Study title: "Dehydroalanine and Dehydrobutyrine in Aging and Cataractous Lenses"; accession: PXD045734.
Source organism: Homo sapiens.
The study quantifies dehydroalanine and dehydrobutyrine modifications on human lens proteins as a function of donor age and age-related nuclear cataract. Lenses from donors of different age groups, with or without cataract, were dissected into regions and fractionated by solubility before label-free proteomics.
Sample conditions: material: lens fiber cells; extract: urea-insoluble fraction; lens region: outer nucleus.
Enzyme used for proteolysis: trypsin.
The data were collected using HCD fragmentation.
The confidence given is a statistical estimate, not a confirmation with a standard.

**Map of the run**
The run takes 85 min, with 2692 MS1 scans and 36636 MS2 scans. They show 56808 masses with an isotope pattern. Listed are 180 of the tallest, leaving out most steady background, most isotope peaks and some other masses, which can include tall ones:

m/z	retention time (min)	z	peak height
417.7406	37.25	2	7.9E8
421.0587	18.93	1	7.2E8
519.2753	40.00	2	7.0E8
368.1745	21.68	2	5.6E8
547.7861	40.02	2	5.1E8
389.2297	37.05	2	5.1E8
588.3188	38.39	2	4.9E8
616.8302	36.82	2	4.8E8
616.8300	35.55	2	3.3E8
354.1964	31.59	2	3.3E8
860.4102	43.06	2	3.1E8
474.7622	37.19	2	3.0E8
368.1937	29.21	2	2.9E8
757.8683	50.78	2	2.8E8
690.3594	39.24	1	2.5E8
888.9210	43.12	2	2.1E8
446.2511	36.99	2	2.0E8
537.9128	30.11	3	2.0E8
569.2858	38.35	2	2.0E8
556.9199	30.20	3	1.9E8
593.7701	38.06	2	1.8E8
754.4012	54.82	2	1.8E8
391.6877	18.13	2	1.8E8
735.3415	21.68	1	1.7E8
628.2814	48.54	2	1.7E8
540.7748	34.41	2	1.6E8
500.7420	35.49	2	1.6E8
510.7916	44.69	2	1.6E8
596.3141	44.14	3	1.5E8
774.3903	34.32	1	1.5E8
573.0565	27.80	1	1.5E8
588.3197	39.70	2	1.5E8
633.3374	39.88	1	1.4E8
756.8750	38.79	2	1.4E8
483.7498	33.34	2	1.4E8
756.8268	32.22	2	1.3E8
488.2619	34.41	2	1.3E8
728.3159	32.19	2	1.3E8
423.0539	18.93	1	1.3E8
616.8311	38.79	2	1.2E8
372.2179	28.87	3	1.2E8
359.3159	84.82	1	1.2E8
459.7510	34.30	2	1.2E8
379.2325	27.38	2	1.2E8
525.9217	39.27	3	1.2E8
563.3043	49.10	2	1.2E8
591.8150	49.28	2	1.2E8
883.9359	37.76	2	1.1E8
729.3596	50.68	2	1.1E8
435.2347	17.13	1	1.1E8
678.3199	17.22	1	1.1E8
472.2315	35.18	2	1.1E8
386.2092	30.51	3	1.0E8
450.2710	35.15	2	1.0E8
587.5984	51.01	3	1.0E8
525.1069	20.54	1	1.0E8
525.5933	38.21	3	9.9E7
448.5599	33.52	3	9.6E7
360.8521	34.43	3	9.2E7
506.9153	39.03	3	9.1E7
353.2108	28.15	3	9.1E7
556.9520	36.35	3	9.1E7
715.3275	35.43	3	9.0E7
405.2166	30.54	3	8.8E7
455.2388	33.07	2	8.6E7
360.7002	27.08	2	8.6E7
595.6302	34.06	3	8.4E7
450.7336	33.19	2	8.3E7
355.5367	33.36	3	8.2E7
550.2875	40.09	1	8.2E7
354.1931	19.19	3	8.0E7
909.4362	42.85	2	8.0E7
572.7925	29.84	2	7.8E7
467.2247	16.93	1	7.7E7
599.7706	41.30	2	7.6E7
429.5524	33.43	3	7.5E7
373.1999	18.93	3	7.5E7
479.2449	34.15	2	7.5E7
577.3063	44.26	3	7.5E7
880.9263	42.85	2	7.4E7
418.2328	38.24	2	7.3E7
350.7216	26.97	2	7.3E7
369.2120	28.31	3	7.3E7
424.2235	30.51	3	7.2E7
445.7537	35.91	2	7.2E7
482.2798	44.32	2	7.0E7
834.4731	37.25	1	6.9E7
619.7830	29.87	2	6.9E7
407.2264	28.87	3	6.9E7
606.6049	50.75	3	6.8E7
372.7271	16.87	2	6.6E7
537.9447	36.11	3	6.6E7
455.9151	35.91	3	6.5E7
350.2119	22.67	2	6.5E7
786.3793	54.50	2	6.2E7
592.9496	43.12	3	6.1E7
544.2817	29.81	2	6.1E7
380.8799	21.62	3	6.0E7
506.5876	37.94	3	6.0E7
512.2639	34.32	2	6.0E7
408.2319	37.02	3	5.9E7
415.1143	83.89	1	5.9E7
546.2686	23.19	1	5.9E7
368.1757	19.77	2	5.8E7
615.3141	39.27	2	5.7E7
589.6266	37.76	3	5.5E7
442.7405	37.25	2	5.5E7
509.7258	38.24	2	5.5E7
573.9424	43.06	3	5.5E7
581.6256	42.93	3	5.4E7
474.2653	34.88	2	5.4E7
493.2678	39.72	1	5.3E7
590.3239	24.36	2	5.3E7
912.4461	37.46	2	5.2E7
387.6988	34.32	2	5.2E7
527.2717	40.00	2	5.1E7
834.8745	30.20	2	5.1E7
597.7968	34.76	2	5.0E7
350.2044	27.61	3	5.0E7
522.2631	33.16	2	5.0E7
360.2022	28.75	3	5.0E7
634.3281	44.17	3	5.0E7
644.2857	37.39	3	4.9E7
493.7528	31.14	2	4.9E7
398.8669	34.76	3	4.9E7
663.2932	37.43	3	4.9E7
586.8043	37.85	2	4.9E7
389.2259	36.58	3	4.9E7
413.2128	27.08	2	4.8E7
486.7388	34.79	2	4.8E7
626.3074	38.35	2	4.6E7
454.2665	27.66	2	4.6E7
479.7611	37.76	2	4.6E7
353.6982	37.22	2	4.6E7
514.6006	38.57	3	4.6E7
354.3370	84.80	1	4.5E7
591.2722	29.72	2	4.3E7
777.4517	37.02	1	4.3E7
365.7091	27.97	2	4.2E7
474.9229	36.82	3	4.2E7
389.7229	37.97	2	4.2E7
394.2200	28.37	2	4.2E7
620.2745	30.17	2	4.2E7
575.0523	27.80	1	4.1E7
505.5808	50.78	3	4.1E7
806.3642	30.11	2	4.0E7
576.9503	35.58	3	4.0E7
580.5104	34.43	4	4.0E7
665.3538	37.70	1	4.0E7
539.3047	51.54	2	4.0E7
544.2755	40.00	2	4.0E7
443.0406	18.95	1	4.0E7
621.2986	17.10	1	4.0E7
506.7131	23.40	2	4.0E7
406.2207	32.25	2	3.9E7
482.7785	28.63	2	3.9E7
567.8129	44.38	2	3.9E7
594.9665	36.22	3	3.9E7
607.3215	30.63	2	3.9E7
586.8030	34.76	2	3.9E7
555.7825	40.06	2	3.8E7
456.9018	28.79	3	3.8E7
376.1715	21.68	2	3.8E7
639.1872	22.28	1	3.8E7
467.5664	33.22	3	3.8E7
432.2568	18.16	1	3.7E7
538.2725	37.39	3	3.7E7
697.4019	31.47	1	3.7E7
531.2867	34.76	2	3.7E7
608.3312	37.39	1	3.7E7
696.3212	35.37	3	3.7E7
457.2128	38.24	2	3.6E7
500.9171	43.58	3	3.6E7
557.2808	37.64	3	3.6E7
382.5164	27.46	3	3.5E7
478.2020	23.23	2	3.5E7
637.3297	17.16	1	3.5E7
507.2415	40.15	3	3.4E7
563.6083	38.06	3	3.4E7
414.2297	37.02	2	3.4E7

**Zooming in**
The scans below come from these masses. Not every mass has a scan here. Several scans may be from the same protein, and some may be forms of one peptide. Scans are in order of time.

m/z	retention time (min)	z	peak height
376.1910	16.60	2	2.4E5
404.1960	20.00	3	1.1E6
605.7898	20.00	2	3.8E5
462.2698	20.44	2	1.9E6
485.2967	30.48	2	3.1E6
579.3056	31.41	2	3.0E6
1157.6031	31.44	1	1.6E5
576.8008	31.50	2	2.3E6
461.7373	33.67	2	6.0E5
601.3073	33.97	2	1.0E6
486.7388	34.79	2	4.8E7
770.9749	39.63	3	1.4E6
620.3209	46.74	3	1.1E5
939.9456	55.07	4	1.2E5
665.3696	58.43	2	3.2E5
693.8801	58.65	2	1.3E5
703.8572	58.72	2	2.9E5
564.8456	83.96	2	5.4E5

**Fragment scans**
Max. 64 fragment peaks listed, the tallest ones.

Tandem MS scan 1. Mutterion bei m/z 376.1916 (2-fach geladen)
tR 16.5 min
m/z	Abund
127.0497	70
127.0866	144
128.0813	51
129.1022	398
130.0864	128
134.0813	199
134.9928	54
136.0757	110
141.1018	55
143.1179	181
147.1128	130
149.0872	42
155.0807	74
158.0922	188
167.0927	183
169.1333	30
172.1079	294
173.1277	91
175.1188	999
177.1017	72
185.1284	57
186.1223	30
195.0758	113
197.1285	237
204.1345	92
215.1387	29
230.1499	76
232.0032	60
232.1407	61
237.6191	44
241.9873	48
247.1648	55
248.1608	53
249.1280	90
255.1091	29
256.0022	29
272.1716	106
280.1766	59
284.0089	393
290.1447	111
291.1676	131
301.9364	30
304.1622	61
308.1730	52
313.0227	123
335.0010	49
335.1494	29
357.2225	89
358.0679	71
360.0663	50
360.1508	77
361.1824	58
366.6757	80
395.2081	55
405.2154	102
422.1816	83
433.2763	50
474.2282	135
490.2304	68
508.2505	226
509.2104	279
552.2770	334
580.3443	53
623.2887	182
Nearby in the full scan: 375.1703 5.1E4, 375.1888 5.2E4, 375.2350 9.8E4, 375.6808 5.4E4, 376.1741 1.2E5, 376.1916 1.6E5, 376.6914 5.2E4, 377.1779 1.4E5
Proposed peptides:
  (cam)-AAFNSGK: 75%
Protein: Glyceraldehyde-3-phosphate dehydrogenase (GAPDH, P04406), if the peptide is right
Annotated peaks: y1-H2O (129.1022), y5 (552.2770), a2 (172.1079), y3 (291.1676), y1 (147.1128), y1-NH3 (130.0864), y4 (405.2154), y2 (204.1345), y2-H2O (186.1223)

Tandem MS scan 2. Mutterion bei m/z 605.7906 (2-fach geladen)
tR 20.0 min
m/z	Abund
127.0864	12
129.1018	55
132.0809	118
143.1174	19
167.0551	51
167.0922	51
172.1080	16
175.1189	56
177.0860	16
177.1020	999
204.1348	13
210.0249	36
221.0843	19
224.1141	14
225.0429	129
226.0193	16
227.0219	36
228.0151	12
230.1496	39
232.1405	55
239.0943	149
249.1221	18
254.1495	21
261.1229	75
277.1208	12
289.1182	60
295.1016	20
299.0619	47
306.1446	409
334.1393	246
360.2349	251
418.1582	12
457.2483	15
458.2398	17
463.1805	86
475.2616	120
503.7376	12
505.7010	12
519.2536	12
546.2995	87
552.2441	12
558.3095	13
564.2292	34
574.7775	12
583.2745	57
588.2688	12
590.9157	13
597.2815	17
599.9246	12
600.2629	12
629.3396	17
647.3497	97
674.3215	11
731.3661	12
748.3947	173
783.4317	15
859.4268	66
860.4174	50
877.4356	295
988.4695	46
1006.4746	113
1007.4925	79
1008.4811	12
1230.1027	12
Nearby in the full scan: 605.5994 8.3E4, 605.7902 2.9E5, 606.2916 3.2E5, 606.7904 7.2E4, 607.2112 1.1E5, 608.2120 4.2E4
Proposed peptides:
  (cam)-FEETTADGRK: 85%
Protein: Fatty acid-binding protein 5 (FABP5, Q01469)
Annotated peaks: a1 (177.1020), a2 (306.1446), y8 (877.4356), y3 (360.2349), b2 (334.1393), y7 (748.3947), y4 (475.2616), y9 (1006.4746), y6 (647.3497), y5 (546.2995), b3 (463.1805), y8-H2O (859.4268), y1-H2O (129.1018), y8-NH3 (860.4174), y9-H2O (988.4695), b4 (564.2292), y6-H2O (629.3396), y4-NH3 (458.2398), y4-H2O (457.2483), y7-NH3 (731.3661), y9(2+) (503.7376)

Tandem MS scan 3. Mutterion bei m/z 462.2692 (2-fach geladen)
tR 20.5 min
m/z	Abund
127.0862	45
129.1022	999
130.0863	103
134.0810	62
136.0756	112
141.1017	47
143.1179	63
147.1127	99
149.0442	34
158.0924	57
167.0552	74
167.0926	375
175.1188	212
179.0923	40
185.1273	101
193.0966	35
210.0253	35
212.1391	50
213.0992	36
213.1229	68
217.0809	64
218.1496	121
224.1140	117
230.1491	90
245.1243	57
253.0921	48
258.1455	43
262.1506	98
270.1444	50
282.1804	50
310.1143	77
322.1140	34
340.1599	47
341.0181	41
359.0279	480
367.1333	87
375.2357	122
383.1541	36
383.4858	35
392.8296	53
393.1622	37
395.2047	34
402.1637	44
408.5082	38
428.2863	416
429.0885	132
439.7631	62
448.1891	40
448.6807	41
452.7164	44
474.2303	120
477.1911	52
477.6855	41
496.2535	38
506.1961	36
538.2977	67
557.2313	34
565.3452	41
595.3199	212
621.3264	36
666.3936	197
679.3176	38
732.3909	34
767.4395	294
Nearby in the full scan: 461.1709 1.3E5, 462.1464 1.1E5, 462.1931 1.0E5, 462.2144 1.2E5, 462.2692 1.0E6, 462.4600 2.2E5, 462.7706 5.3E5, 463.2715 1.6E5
Proposed peptides:
  (cam)-VTTHPLAK: 85%
Protein: Parkinson disease protein 7 (PARK7, Q99497)
Annotated peaks: a1 (129.1022), y4 (428.2863), y7 (767.4395), y6 (666.3936), y2 (218.1496), y1-NH3 (130.0863), y1 (147.1127), a2 (230.1491), internal PLA (282.1804), internal TTH (340.1599), b2 (258.1455), y5 (565.3452), b4 (496.2535)

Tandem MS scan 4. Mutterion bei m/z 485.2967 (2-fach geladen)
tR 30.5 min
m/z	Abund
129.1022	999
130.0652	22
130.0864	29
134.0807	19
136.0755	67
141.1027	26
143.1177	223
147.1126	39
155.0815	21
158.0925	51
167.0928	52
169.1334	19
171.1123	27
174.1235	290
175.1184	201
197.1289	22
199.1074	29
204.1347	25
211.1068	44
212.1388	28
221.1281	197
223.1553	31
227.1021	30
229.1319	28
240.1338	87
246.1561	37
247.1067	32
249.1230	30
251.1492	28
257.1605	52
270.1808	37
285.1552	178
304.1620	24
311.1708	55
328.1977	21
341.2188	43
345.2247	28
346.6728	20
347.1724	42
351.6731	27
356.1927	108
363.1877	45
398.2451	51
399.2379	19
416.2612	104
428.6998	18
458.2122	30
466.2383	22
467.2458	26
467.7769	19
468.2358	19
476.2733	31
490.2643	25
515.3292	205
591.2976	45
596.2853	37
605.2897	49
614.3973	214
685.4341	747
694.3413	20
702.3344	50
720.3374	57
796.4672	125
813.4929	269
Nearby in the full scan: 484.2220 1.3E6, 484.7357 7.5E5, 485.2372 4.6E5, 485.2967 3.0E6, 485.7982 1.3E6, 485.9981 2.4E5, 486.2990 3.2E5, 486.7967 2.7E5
Proposed peptides:
  (cam)-VQAVVAVAR: 90%
Protein: Spectrin beta chain, non-erythrocytic 1 (SPTBN1, Q01082)
Annotated peaks: a1 (129.1022), y7 (685.4341), y8 (813.4929), internal AV-CO (143.1177), y6 (614.3973), y5 (515.3292), y1 (175.1184), b2 (285.1552), y8-NH3 (796.4672), b3 (356.1927), y4 (416.2612), a2 (257.1605), y1-NH3 (158.0925), internal AVVA (341.2188), y2 (246.1561), internal AVV (270.1808), y3 (345.2247), y2-NH3 (229.1319), internal AV (171.1123), a3 (328.1977), y4-NH3 (399.2379)

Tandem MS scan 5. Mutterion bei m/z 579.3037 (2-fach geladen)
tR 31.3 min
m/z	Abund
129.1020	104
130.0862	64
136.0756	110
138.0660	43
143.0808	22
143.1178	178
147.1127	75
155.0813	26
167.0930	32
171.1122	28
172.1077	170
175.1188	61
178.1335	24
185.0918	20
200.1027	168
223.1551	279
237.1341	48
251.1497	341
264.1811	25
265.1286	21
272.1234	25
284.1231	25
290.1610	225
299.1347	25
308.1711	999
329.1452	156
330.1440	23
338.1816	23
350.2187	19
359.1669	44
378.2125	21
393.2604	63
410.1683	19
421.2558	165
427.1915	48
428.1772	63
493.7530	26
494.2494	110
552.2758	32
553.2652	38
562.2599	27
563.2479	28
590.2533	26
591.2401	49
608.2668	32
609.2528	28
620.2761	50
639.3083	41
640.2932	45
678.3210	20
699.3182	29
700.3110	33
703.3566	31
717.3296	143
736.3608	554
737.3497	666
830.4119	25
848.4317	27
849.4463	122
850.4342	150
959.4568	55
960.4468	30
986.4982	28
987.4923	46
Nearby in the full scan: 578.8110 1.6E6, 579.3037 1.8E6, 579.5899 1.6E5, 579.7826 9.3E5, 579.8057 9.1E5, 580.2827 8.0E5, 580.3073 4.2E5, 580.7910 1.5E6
Proposed peptides:
  AVHLPSGGQ(deam)YK: 90%
Protein: Gamma-crystallin S (CRYGS, P22914)
Annotated peaks: b3 (308.1711), y7 (737.3497), internal HL (251.1497), internal HL-CO (223.1551), b3-H2O (290.1610), a2 (143.1178), b4 (421.2558), y8 (850.4342), Imm-Y (136.0756), y9(2+) (494.2494), y1-H2O (129.1020), y1 (147.1127), y1-NH3 (130.0862), internal PSGGQ(deam) (428.1772), a4 (393.2604), internal PSGGQ(deam)Y (591.2401), internal VH (237.1341), y9 (987.4923), y6 (640.2932), y5 (553.2652), b2 (171.1122), b9 (848.4317), internal PSGG (299.1347), b9-H2O (830.4119), internal PS (185.0918), internal VHL (350.2187)

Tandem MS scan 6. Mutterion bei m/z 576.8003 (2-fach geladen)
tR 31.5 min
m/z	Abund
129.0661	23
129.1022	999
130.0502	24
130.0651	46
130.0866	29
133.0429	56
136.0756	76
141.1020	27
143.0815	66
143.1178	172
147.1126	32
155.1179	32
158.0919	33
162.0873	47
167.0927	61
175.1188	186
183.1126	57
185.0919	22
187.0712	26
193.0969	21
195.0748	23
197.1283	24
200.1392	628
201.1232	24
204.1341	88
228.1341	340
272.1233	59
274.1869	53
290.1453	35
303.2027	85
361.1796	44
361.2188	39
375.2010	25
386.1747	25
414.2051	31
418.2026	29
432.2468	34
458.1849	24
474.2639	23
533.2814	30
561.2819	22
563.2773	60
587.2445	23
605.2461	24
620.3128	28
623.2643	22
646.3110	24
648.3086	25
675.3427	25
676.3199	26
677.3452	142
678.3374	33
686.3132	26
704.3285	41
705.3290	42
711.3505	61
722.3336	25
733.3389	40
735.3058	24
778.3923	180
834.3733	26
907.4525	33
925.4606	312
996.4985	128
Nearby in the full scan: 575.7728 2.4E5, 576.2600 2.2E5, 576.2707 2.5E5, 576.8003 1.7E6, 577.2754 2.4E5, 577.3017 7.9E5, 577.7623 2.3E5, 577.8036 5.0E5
Proposed peptides:
  (cam)-VAFTGSTEVGK: 85%
Protein: Aldehyde dehydrogenase 1A1 (ALDH1A1, P00352)
Annotated peaks: a1 (129.1022), a2 (200.1392), b2 (228.1341), y9 (925.4606), y8 (778.3923), y7 (677.3452), y10 (996.4985), y2 (204.1341), y3 (303.2027), y4 (432.2468), y9-H2O (907.4525), y1 (147.1126), y1-NH3 (130.0866), b3 (375.2010)

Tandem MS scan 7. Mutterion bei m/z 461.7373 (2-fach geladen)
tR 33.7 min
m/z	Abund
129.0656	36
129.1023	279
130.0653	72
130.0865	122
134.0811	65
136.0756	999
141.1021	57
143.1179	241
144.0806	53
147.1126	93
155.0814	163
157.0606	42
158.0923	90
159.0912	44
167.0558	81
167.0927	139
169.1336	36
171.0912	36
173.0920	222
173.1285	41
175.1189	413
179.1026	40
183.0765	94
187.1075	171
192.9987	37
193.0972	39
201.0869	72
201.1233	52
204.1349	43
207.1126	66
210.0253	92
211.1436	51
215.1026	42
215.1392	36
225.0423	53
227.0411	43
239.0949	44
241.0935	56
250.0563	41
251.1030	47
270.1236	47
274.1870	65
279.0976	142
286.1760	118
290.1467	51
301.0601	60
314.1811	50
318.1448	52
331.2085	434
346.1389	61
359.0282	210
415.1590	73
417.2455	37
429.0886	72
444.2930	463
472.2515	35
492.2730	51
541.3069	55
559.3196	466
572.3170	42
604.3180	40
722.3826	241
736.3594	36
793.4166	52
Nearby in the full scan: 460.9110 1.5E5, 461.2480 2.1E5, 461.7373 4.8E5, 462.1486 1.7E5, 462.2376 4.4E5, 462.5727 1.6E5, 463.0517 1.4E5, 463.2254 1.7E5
Proposed peptides:
  EAYN(deam)LGVR: 99%
Protein: Betaine--homocysteine S-methyltransferase 1 (BHMT, Q93088) (or a close relative)
Annotated peaks: Imm-Y (136.0756), y5 (559.3196), y4 (444.2930), y3 (331.2085), y1 (175.1189), y6 (722.3826), a2 (173.0920), internal YN(deam) (279.0976), b2-H2O (183.0765), y1-NH3 (158.0923), b2 (201.0869), y2 (274.1870), b3-H2O (346.1389), y7 (793.4166), y3-NH3 (314.1811), internal YN(deam)-CO (251.1030)

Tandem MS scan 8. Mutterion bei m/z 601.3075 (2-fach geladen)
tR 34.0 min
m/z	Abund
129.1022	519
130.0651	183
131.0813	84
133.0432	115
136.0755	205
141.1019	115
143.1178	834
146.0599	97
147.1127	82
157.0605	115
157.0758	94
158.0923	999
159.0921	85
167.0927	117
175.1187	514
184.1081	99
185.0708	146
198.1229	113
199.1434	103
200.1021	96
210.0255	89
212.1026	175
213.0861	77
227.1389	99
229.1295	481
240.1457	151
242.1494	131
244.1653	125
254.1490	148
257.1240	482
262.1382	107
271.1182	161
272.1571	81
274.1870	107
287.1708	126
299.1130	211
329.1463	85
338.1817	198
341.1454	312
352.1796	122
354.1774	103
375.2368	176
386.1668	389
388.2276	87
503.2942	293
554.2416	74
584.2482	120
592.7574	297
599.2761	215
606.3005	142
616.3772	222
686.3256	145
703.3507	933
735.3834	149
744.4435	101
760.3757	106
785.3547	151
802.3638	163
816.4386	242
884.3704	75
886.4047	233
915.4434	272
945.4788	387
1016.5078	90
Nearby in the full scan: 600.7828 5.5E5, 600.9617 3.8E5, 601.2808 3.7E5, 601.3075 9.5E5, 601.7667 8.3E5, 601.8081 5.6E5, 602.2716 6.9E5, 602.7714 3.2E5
Proposed peptides:
  GTKITFYEDK: 55%
Protein: Gamma-crystallin S (CRYGS, P22914), if the peptide is right
Annotated peaks: y1-H2O (129.1022), y7 (915.4434), Imm-Y (136.0755), y6 (802.3638), b5-H2O(2+) (242.1494), b3 (287.1708), y2 (262.1382), a2 (131.0813), y1 (147.1127), y4 (554.2416)

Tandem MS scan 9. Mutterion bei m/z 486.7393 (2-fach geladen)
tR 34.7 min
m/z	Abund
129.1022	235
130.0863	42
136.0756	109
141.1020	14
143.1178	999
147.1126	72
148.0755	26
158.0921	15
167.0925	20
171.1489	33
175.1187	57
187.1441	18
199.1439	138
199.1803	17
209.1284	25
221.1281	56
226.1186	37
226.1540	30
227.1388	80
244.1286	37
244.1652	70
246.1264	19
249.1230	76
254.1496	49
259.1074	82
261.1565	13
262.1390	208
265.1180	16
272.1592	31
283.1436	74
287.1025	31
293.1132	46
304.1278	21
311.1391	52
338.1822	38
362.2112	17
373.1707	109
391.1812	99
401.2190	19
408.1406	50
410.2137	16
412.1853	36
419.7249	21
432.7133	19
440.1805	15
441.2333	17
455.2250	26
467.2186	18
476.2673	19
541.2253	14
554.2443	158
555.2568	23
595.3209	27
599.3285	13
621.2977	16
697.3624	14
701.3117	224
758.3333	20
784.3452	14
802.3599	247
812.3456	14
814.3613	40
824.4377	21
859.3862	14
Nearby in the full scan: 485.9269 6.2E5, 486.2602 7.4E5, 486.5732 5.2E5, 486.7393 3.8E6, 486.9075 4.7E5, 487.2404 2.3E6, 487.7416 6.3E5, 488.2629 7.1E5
Proposed peptides: unidentified

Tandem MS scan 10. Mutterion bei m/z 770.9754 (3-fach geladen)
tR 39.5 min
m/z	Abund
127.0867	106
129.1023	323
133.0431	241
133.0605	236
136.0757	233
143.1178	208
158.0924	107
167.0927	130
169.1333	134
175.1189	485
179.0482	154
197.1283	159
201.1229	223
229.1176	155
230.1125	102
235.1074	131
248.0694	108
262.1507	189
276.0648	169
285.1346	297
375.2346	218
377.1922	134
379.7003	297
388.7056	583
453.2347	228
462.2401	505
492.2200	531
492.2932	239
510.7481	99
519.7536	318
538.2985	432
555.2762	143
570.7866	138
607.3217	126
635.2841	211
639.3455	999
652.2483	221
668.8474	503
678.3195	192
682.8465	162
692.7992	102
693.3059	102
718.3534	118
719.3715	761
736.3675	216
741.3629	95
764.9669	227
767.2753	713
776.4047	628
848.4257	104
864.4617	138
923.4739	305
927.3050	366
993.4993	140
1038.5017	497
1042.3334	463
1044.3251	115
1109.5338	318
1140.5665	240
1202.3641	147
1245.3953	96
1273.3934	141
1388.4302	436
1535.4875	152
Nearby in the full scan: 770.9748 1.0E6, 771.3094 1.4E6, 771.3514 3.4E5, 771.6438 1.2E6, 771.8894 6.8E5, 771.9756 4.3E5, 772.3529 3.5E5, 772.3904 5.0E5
Proposed peptides:
  (cam)-RYDC(cam)DC(cam)DC(cam)ADFHTYLSR: 65%
Protein: Gamma-crystallin S (CRYGS, P22914), if the peptide is right
Annotated peaks: y5 (639.3455), b5 (767.2753), y6 (776.4047), y6(2+) (388.7056), b3 (492.2200), y7(2+) (462.2401), y8 (1038.5017), y1 (175.1189), b7 (1042.3334), b10 (1388.4302), y4 (538.2985), b6 (927.3050), y8(2+) (519.7536), y9 (1109.5338), y7 (923.4739), y6-H2O(2+) (379.7003), internal FH (285.1346), Imm-C(cam) (133.0431), Imm-Y (136.0757), y7-H2O(2+) (453.2347), precursor-H2O(3+) (764.9669), internal LS (201.1229), b4 (652.2483), y3 (375.2346), y10(2+) (635.2841), y2 (262.1507), internal DC(cam) (276.0648), b11 (1535.4875), b8 (1202.3641), y9(2+) (555.2762), b9 (1273.3934), b2 (377.1922), internal DC(cam)-CO (248.0694), y1-NH3 (158.0924), y11(2+) iso1 (693.3059), y11(2+) (692.7992), y8-H2O(2+) (510.7481)

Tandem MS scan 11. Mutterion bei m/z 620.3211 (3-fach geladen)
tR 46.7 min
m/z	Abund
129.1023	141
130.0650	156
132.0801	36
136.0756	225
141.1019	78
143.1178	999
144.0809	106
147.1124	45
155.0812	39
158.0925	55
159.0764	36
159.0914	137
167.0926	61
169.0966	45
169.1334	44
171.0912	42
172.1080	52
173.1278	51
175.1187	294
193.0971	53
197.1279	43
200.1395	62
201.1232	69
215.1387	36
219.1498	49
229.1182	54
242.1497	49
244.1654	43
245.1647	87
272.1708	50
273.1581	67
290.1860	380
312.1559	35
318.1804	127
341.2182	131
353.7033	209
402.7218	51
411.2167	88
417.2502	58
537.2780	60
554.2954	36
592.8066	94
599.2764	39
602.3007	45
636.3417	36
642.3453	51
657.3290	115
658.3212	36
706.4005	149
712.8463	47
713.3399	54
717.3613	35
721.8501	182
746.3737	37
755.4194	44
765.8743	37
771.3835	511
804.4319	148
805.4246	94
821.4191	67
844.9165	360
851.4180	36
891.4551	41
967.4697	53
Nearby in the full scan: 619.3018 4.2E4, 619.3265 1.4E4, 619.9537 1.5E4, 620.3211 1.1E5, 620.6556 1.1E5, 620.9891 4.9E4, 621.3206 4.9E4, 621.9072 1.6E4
Proposed peptides:
  (cam)-IFVEESIYDEFVRR: 85%
Protein: Aldehyde dehydrogenase 1A1 (ALDH1A1, P00352)
Annotated peaks: a1 (143.1178), y12(2+) (771.3835), a2 (290.1860), y13(2+) (844.9165), y1 (175.1187), Imm-Y (136.0756), y5(2+) (353.7033), y11(2+) (721.8501), y5 (706.4005), b2 (318.1804), y10(2+) (657.3290), y9(2+) (592.8066), y6(2+) (411.2167), internal SI (201.1232), y6 (821.4191), b3 (417.2502), y1-NH3 (158.0925), y11-NH3(2+) (713.3399), internal VE (229.1182), y7-NH3 (967.4697), internal SI-CO (173.1278), y11-H2O(2+) (712.8463)

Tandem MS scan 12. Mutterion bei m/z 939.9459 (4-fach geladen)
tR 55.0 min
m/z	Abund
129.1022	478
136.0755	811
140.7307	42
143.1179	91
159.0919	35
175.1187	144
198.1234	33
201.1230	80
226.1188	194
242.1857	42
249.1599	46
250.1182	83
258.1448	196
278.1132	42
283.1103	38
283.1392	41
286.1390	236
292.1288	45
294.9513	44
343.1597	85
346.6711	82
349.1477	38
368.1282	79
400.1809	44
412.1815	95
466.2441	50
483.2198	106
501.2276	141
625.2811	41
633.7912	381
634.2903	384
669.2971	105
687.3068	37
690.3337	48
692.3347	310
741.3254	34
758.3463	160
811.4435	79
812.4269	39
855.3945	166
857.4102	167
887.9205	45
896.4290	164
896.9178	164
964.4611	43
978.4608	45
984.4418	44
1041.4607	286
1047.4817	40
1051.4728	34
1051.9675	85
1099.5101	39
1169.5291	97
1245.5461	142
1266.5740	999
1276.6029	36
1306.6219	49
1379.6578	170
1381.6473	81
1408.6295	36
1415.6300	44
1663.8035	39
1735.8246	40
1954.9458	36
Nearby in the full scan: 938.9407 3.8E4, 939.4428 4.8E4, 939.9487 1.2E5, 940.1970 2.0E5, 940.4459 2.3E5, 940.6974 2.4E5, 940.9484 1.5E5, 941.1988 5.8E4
Proposed peptides:
  (cam)-VEGGTWAVYERPNFAGYM(ox)YILPQGEYPEYQR: 70%
Protein: Gamma-crystallin S (CRYGS, P22914), if the peptide is right
Annotated peaks: y10 (1266.5740), Imm-Y (136.0755), a1 (129.1022), y10(2+) iso1 (634.2903), y10(2+) (633.7912), y5 (692.3347), y8 (1041.4607), b2 (286.1390), a2 (258.1448), internal PQ (226.1188), y11 (1379.6578), b8 (857.4102), y6 (855.3945), b16(2+) (896.4290), b7 (758.3463), y1 (175.1187), b5 (501.2276), b5-H2O (483.2198), b6-H2O (669.2971), y9 (1169.5291), internal PQGE (412.1815), b3 (343.1597), y5(2+) (346.6711), internal GYM(ox) (368.1282), y3 (466.2441), y11(2+) (690.3337), b16-NH3(2+) (887.9205), internal YQ (292.1288), b4 (400.1809), y7 (984.4418), y10-NH3(2+) (625.2811), internal PQG (283.1392), y17(2+) (1047.4817), b14 (1663.8035), b6 (687.3068), Imm-W (159.0919), b18(2+) (1051.4728), internal PQ-CO (198.1234)

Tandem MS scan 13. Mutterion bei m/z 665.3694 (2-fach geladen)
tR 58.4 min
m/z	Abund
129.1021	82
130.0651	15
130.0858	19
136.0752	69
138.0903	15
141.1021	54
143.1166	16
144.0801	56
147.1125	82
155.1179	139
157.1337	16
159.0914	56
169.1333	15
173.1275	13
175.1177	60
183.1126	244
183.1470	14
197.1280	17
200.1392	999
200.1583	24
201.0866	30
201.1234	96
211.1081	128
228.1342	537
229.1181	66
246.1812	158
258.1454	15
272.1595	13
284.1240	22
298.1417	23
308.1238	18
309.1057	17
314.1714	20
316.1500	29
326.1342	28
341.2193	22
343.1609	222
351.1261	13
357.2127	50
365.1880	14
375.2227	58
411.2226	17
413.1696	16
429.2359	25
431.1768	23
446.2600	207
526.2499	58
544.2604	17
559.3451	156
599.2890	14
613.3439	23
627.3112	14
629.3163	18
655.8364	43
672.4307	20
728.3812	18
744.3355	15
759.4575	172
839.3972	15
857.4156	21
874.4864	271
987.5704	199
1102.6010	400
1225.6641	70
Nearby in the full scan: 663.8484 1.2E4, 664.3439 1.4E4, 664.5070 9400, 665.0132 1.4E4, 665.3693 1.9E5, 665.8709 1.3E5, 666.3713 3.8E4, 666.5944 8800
Proposed peptides:
  NLDLDSIIAEVK: 99%
Protein: Keratin, type II cytoskeletal 2 epidermal (KRT2, P35908) (or a close relative), a common contaminant
Annotated peaks: a2 (200.1392), b2 (228.1342), y10 (1102.6010), y8 (874.4864), internal SI-H2O (183.1126), b3 (343.1609), y4 (446.2600), y9 (987.5704), y7 (759.4575), y2 (246.1812), y5 (559.3451), b2-NH3 (211.1081), internal SI (201.1234), y1 (147.1125), y1-H2O (129.1021), internal LD (229.1181), y3 (375.2227), y3-H2O (357.2127), internal AE (201.0866), internal LDS (316.1500), b3-NH3 (326.1342), y4-NH3 (429.2359), internal LDS-H2O (298.1417), internal DLDS (431.1768), internal IAE (314.1714), y6 (672.4307), y1-NH3 (130.0858), internal SI-CO (173.1275)

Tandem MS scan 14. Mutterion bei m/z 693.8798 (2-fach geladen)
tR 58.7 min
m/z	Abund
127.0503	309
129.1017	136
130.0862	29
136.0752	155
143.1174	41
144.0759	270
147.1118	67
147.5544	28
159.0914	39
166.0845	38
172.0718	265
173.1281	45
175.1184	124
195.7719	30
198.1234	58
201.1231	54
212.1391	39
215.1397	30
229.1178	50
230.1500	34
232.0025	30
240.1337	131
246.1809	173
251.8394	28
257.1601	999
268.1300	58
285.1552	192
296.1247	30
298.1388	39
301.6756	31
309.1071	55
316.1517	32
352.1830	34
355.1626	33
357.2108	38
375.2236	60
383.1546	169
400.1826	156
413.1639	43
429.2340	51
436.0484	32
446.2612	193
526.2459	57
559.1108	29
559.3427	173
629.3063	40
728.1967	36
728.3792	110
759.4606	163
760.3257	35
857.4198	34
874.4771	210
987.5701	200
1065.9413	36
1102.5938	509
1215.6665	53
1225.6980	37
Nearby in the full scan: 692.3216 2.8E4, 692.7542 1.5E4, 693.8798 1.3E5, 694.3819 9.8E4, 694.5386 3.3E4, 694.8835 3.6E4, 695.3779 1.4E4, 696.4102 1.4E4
Compared with scan 13, this peptide measures about 57.02 Da heavier. Shared peaks include that scan's y2, y3, y4, y5, y7, y8, y9 and y10. Moved by the same mass: scan 13's b2 to 285.1552, b3 to 400.1826.
Proposed peptides:
  (cam)-NLDLDSIIAEVK: 75%
Protein: Keratin, type II cytoskeletal 2 epidermal (KRT2, P35908) (or a close relative), a common contaminant, if the peptide is right
Annotated peaks: a2 (257.1601), y10 (1102.5938), a1 (144.0759), b1 (172.0718), y8 (874.4771), y9 (987.5701), y4 (446.2612), b2 (285.1552), y2 (246.1809), y5 (559.3427), b3-NH3 (383.1546), y7 (759.4606), b3 (400.1826), y1-H2O (129.1017), y1 (147.1118), y3 (375.2236), b2-NH3 (268.1300), internal SI (201.1231), y11 (1215.6665), y4-NH3 (429.2340), internal LD (229.1178), internal SI-CO (173.1281), internal LDS-H2O (298.1388), y3-H2O (357.2108), internal LDS (316.1517), y1-NH3 (130.0862)

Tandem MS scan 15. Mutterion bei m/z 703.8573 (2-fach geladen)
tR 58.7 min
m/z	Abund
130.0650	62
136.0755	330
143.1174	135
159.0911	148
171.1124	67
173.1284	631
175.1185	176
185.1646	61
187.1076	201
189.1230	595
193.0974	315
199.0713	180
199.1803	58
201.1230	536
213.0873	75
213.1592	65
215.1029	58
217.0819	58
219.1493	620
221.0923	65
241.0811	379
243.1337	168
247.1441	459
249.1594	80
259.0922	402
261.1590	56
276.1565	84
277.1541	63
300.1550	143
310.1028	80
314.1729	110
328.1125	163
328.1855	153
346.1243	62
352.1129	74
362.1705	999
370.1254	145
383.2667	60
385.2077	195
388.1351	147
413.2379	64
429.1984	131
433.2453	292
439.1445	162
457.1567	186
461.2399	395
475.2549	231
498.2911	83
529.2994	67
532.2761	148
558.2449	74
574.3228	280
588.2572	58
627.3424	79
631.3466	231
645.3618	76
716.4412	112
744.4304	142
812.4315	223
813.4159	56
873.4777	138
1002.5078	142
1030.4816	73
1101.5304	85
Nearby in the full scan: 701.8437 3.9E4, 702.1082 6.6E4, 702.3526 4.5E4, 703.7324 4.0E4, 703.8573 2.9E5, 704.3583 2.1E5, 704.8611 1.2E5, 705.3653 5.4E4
Proposed peptides:
  FVDVLGLEEESLG: 99%
Protein: Ubiquitin carboxyl-terminal hydrolase isozyme L1 (UCHL1, P09936)
Annotated peaks: b3 (362.1705), a2 (219.1493), y2 (189.1230), b2 (247.1441), b4 (461.2399), a4 (433.2453), b5 (574.3228), b6 (631.3466), internal DVLG (385.2077), internal EES-H2O (328.1125), internal DVL (328.1855), internal EEE (388.1351), internal EEE-H2O (370.1254), internal GLE (300.1550), b7 (744.4304), b9 (1002.5078), b8 (873.4777), internal GLEE (429.1984), internal VDV (314.1729), y3 (276.1565), y2-H2O (171.1124), internal LGLE (413.2379), internal EES (346.1243), internal VLGL (383.2667)

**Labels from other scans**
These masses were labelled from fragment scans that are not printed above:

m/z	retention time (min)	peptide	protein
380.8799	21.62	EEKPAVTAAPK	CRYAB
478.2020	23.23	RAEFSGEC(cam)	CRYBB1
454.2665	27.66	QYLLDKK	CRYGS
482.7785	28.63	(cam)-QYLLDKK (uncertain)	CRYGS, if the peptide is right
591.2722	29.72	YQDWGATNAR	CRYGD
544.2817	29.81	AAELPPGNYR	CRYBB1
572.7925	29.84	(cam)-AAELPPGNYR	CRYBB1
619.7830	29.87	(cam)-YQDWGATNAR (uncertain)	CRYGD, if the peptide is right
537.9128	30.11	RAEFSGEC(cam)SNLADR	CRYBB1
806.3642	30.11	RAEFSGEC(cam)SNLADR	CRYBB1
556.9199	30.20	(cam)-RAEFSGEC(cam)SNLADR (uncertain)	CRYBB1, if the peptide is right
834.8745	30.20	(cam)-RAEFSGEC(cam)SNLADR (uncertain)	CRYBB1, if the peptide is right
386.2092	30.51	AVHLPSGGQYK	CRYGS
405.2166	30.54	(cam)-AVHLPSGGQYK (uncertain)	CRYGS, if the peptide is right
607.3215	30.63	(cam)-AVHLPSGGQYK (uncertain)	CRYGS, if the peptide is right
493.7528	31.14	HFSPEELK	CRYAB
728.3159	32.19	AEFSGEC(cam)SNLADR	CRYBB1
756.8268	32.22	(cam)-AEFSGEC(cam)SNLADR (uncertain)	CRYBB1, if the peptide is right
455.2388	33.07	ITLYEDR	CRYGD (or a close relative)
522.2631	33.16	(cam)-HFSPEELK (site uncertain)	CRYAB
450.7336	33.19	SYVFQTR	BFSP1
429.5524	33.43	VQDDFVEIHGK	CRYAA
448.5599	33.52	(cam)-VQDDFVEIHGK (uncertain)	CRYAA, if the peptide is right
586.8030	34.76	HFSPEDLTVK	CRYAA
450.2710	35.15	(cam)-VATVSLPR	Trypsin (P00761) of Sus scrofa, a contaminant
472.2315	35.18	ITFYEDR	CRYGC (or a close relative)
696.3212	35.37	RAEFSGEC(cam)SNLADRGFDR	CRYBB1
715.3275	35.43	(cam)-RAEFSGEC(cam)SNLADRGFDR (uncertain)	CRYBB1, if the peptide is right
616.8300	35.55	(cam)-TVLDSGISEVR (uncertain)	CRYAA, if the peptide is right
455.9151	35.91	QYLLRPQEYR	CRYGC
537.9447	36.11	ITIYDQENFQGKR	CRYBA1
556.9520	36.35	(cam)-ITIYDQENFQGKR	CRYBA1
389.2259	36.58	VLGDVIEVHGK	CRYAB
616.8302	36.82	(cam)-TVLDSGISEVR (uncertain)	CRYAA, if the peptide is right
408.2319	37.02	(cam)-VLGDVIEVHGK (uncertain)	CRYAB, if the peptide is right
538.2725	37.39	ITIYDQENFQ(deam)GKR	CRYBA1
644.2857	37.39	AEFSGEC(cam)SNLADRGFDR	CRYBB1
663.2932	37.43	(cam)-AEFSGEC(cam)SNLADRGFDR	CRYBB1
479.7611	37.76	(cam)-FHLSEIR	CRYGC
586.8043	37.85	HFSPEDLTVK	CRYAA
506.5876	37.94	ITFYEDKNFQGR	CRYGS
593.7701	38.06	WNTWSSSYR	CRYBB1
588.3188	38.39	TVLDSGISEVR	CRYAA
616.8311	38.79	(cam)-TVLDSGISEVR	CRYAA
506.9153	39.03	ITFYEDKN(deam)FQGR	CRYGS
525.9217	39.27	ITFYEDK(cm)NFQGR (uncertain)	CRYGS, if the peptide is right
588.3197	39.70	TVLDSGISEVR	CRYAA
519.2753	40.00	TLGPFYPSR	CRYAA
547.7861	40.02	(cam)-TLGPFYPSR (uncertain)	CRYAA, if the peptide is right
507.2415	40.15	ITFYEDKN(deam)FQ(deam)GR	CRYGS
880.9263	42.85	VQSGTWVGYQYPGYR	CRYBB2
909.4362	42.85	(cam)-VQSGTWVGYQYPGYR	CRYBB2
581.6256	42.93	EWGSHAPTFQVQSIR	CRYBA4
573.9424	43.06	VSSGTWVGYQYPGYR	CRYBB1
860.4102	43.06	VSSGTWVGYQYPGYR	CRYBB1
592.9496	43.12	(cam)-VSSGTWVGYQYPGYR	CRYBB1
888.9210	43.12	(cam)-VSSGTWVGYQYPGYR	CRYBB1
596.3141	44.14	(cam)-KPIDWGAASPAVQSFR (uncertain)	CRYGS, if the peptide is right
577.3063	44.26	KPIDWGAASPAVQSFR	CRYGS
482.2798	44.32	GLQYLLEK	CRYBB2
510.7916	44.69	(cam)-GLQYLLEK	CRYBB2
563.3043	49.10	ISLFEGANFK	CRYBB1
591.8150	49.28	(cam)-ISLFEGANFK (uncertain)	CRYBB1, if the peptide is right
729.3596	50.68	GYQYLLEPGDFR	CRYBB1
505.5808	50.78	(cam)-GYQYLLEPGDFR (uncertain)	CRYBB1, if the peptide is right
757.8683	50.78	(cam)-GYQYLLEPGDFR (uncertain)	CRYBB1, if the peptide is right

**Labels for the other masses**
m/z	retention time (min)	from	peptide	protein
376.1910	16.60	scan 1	(cam)-AAFNSGK (uncertain)	GAPDH, if the peptide is right
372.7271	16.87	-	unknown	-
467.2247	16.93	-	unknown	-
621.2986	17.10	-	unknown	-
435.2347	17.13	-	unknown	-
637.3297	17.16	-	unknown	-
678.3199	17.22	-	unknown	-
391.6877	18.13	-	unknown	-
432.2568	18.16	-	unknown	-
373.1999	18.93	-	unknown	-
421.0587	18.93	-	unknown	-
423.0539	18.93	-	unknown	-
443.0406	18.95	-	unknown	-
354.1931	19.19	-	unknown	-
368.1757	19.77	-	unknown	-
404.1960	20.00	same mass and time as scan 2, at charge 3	(cam)-FEETTADGRK	FABP5
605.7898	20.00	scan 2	(cam)-FEETTADGRK	FABP5
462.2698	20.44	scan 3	(cam)-VTTHPLAK	PARK7
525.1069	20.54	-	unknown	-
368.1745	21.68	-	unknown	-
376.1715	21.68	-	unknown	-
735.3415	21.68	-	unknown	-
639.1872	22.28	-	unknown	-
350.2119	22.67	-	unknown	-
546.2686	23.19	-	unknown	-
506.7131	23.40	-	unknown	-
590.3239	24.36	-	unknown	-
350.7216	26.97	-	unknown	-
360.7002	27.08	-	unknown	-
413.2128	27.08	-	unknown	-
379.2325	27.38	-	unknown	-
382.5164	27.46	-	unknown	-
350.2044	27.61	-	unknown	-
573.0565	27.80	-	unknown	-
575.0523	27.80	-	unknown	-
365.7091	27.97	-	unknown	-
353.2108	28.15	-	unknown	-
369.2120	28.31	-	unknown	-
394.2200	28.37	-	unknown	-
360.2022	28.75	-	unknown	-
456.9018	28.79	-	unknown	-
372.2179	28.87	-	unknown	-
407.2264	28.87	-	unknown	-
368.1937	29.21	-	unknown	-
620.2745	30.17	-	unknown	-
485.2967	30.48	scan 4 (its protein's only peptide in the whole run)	(cam)-VQAVVAVAR	SPTBN1 (rests on one peptide)
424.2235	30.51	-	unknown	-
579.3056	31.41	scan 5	AVHLPSGGQ(deam)YK	CRYGS
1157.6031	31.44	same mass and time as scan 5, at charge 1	AVHLPSGGQ(deam)YK	CRYGS
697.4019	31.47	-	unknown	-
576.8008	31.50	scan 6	(cam)-VAFTGSTEVGK	ALDH1A1
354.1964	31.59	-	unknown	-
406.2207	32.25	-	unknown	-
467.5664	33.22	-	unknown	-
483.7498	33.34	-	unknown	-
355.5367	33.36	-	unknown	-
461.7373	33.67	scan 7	EAYN(deam)LGVR	BHMT (or a close relative)
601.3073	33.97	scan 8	GTKITFYEDK (uncertain)	CRYGS, if the peptide is right
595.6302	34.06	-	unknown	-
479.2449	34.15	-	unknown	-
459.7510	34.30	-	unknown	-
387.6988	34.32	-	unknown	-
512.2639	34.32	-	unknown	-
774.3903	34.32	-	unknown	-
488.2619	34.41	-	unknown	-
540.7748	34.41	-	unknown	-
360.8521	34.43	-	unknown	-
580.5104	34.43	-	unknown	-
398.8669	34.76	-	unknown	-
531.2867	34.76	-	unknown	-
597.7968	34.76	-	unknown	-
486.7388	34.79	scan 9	unknown	-
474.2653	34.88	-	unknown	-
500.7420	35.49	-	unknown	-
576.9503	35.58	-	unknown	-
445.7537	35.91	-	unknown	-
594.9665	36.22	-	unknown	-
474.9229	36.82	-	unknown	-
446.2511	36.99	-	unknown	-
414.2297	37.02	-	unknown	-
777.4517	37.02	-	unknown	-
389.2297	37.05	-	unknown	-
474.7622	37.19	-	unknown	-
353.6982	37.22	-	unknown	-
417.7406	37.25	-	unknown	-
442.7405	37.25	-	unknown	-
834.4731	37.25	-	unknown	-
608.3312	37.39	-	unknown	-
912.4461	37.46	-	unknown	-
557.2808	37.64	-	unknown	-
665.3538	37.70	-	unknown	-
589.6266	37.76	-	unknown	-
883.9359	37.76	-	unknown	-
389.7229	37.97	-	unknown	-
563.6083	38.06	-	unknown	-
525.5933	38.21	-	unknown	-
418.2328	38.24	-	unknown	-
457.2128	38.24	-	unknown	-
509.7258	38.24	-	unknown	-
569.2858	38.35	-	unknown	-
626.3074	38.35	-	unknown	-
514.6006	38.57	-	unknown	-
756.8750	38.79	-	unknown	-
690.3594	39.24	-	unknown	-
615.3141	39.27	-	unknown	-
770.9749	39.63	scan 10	(cam)-RYDC(cam)DC(cam)DC(cam)ADFHTYLSR (uncertain)	CRYGS, if the peptide is right
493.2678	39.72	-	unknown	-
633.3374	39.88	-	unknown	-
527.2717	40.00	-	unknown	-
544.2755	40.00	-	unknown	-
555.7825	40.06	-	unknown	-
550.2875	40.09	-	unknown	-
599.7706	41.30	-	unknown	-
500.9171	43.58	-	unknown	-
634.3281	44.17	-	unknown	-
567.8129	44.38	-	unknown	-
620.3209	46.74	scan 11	(cam)-IFVEESIYDEFVRR	ALDH1A1
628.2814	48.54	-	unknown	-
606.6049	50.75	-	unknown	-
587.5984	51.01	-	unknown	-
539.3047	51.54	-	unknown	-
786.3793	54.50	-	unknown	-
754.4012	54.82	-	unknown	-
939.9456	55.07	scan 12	(cam)-VEGGTWAVYERPNFAGYM(ox)YILPQGEYPEYQR (uncertain)	CRYGS, if the peptide is right
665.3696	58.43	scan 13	NLDLDSIIAEVK	KRT2 (or a close relative), a contaminant
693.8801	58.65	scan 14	(cam)-NLDLDSIIAEVK (uncertain)	KRT2 (or a close relative), a contaminant, if the peptide is right
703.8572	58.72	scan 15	FVDVLGLEEESLG	UCHL1
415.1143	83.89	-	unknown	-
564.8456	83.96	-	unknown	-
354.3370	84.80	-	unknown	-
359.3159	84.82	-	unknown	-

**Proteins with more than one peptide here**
- Scans 6 and 11: 2 peptides of Aldehyde dehydrogenase 1A1 (ALDH1A1, P00352). These scans cover residues 242-252 and 309-322 of its 501 residues.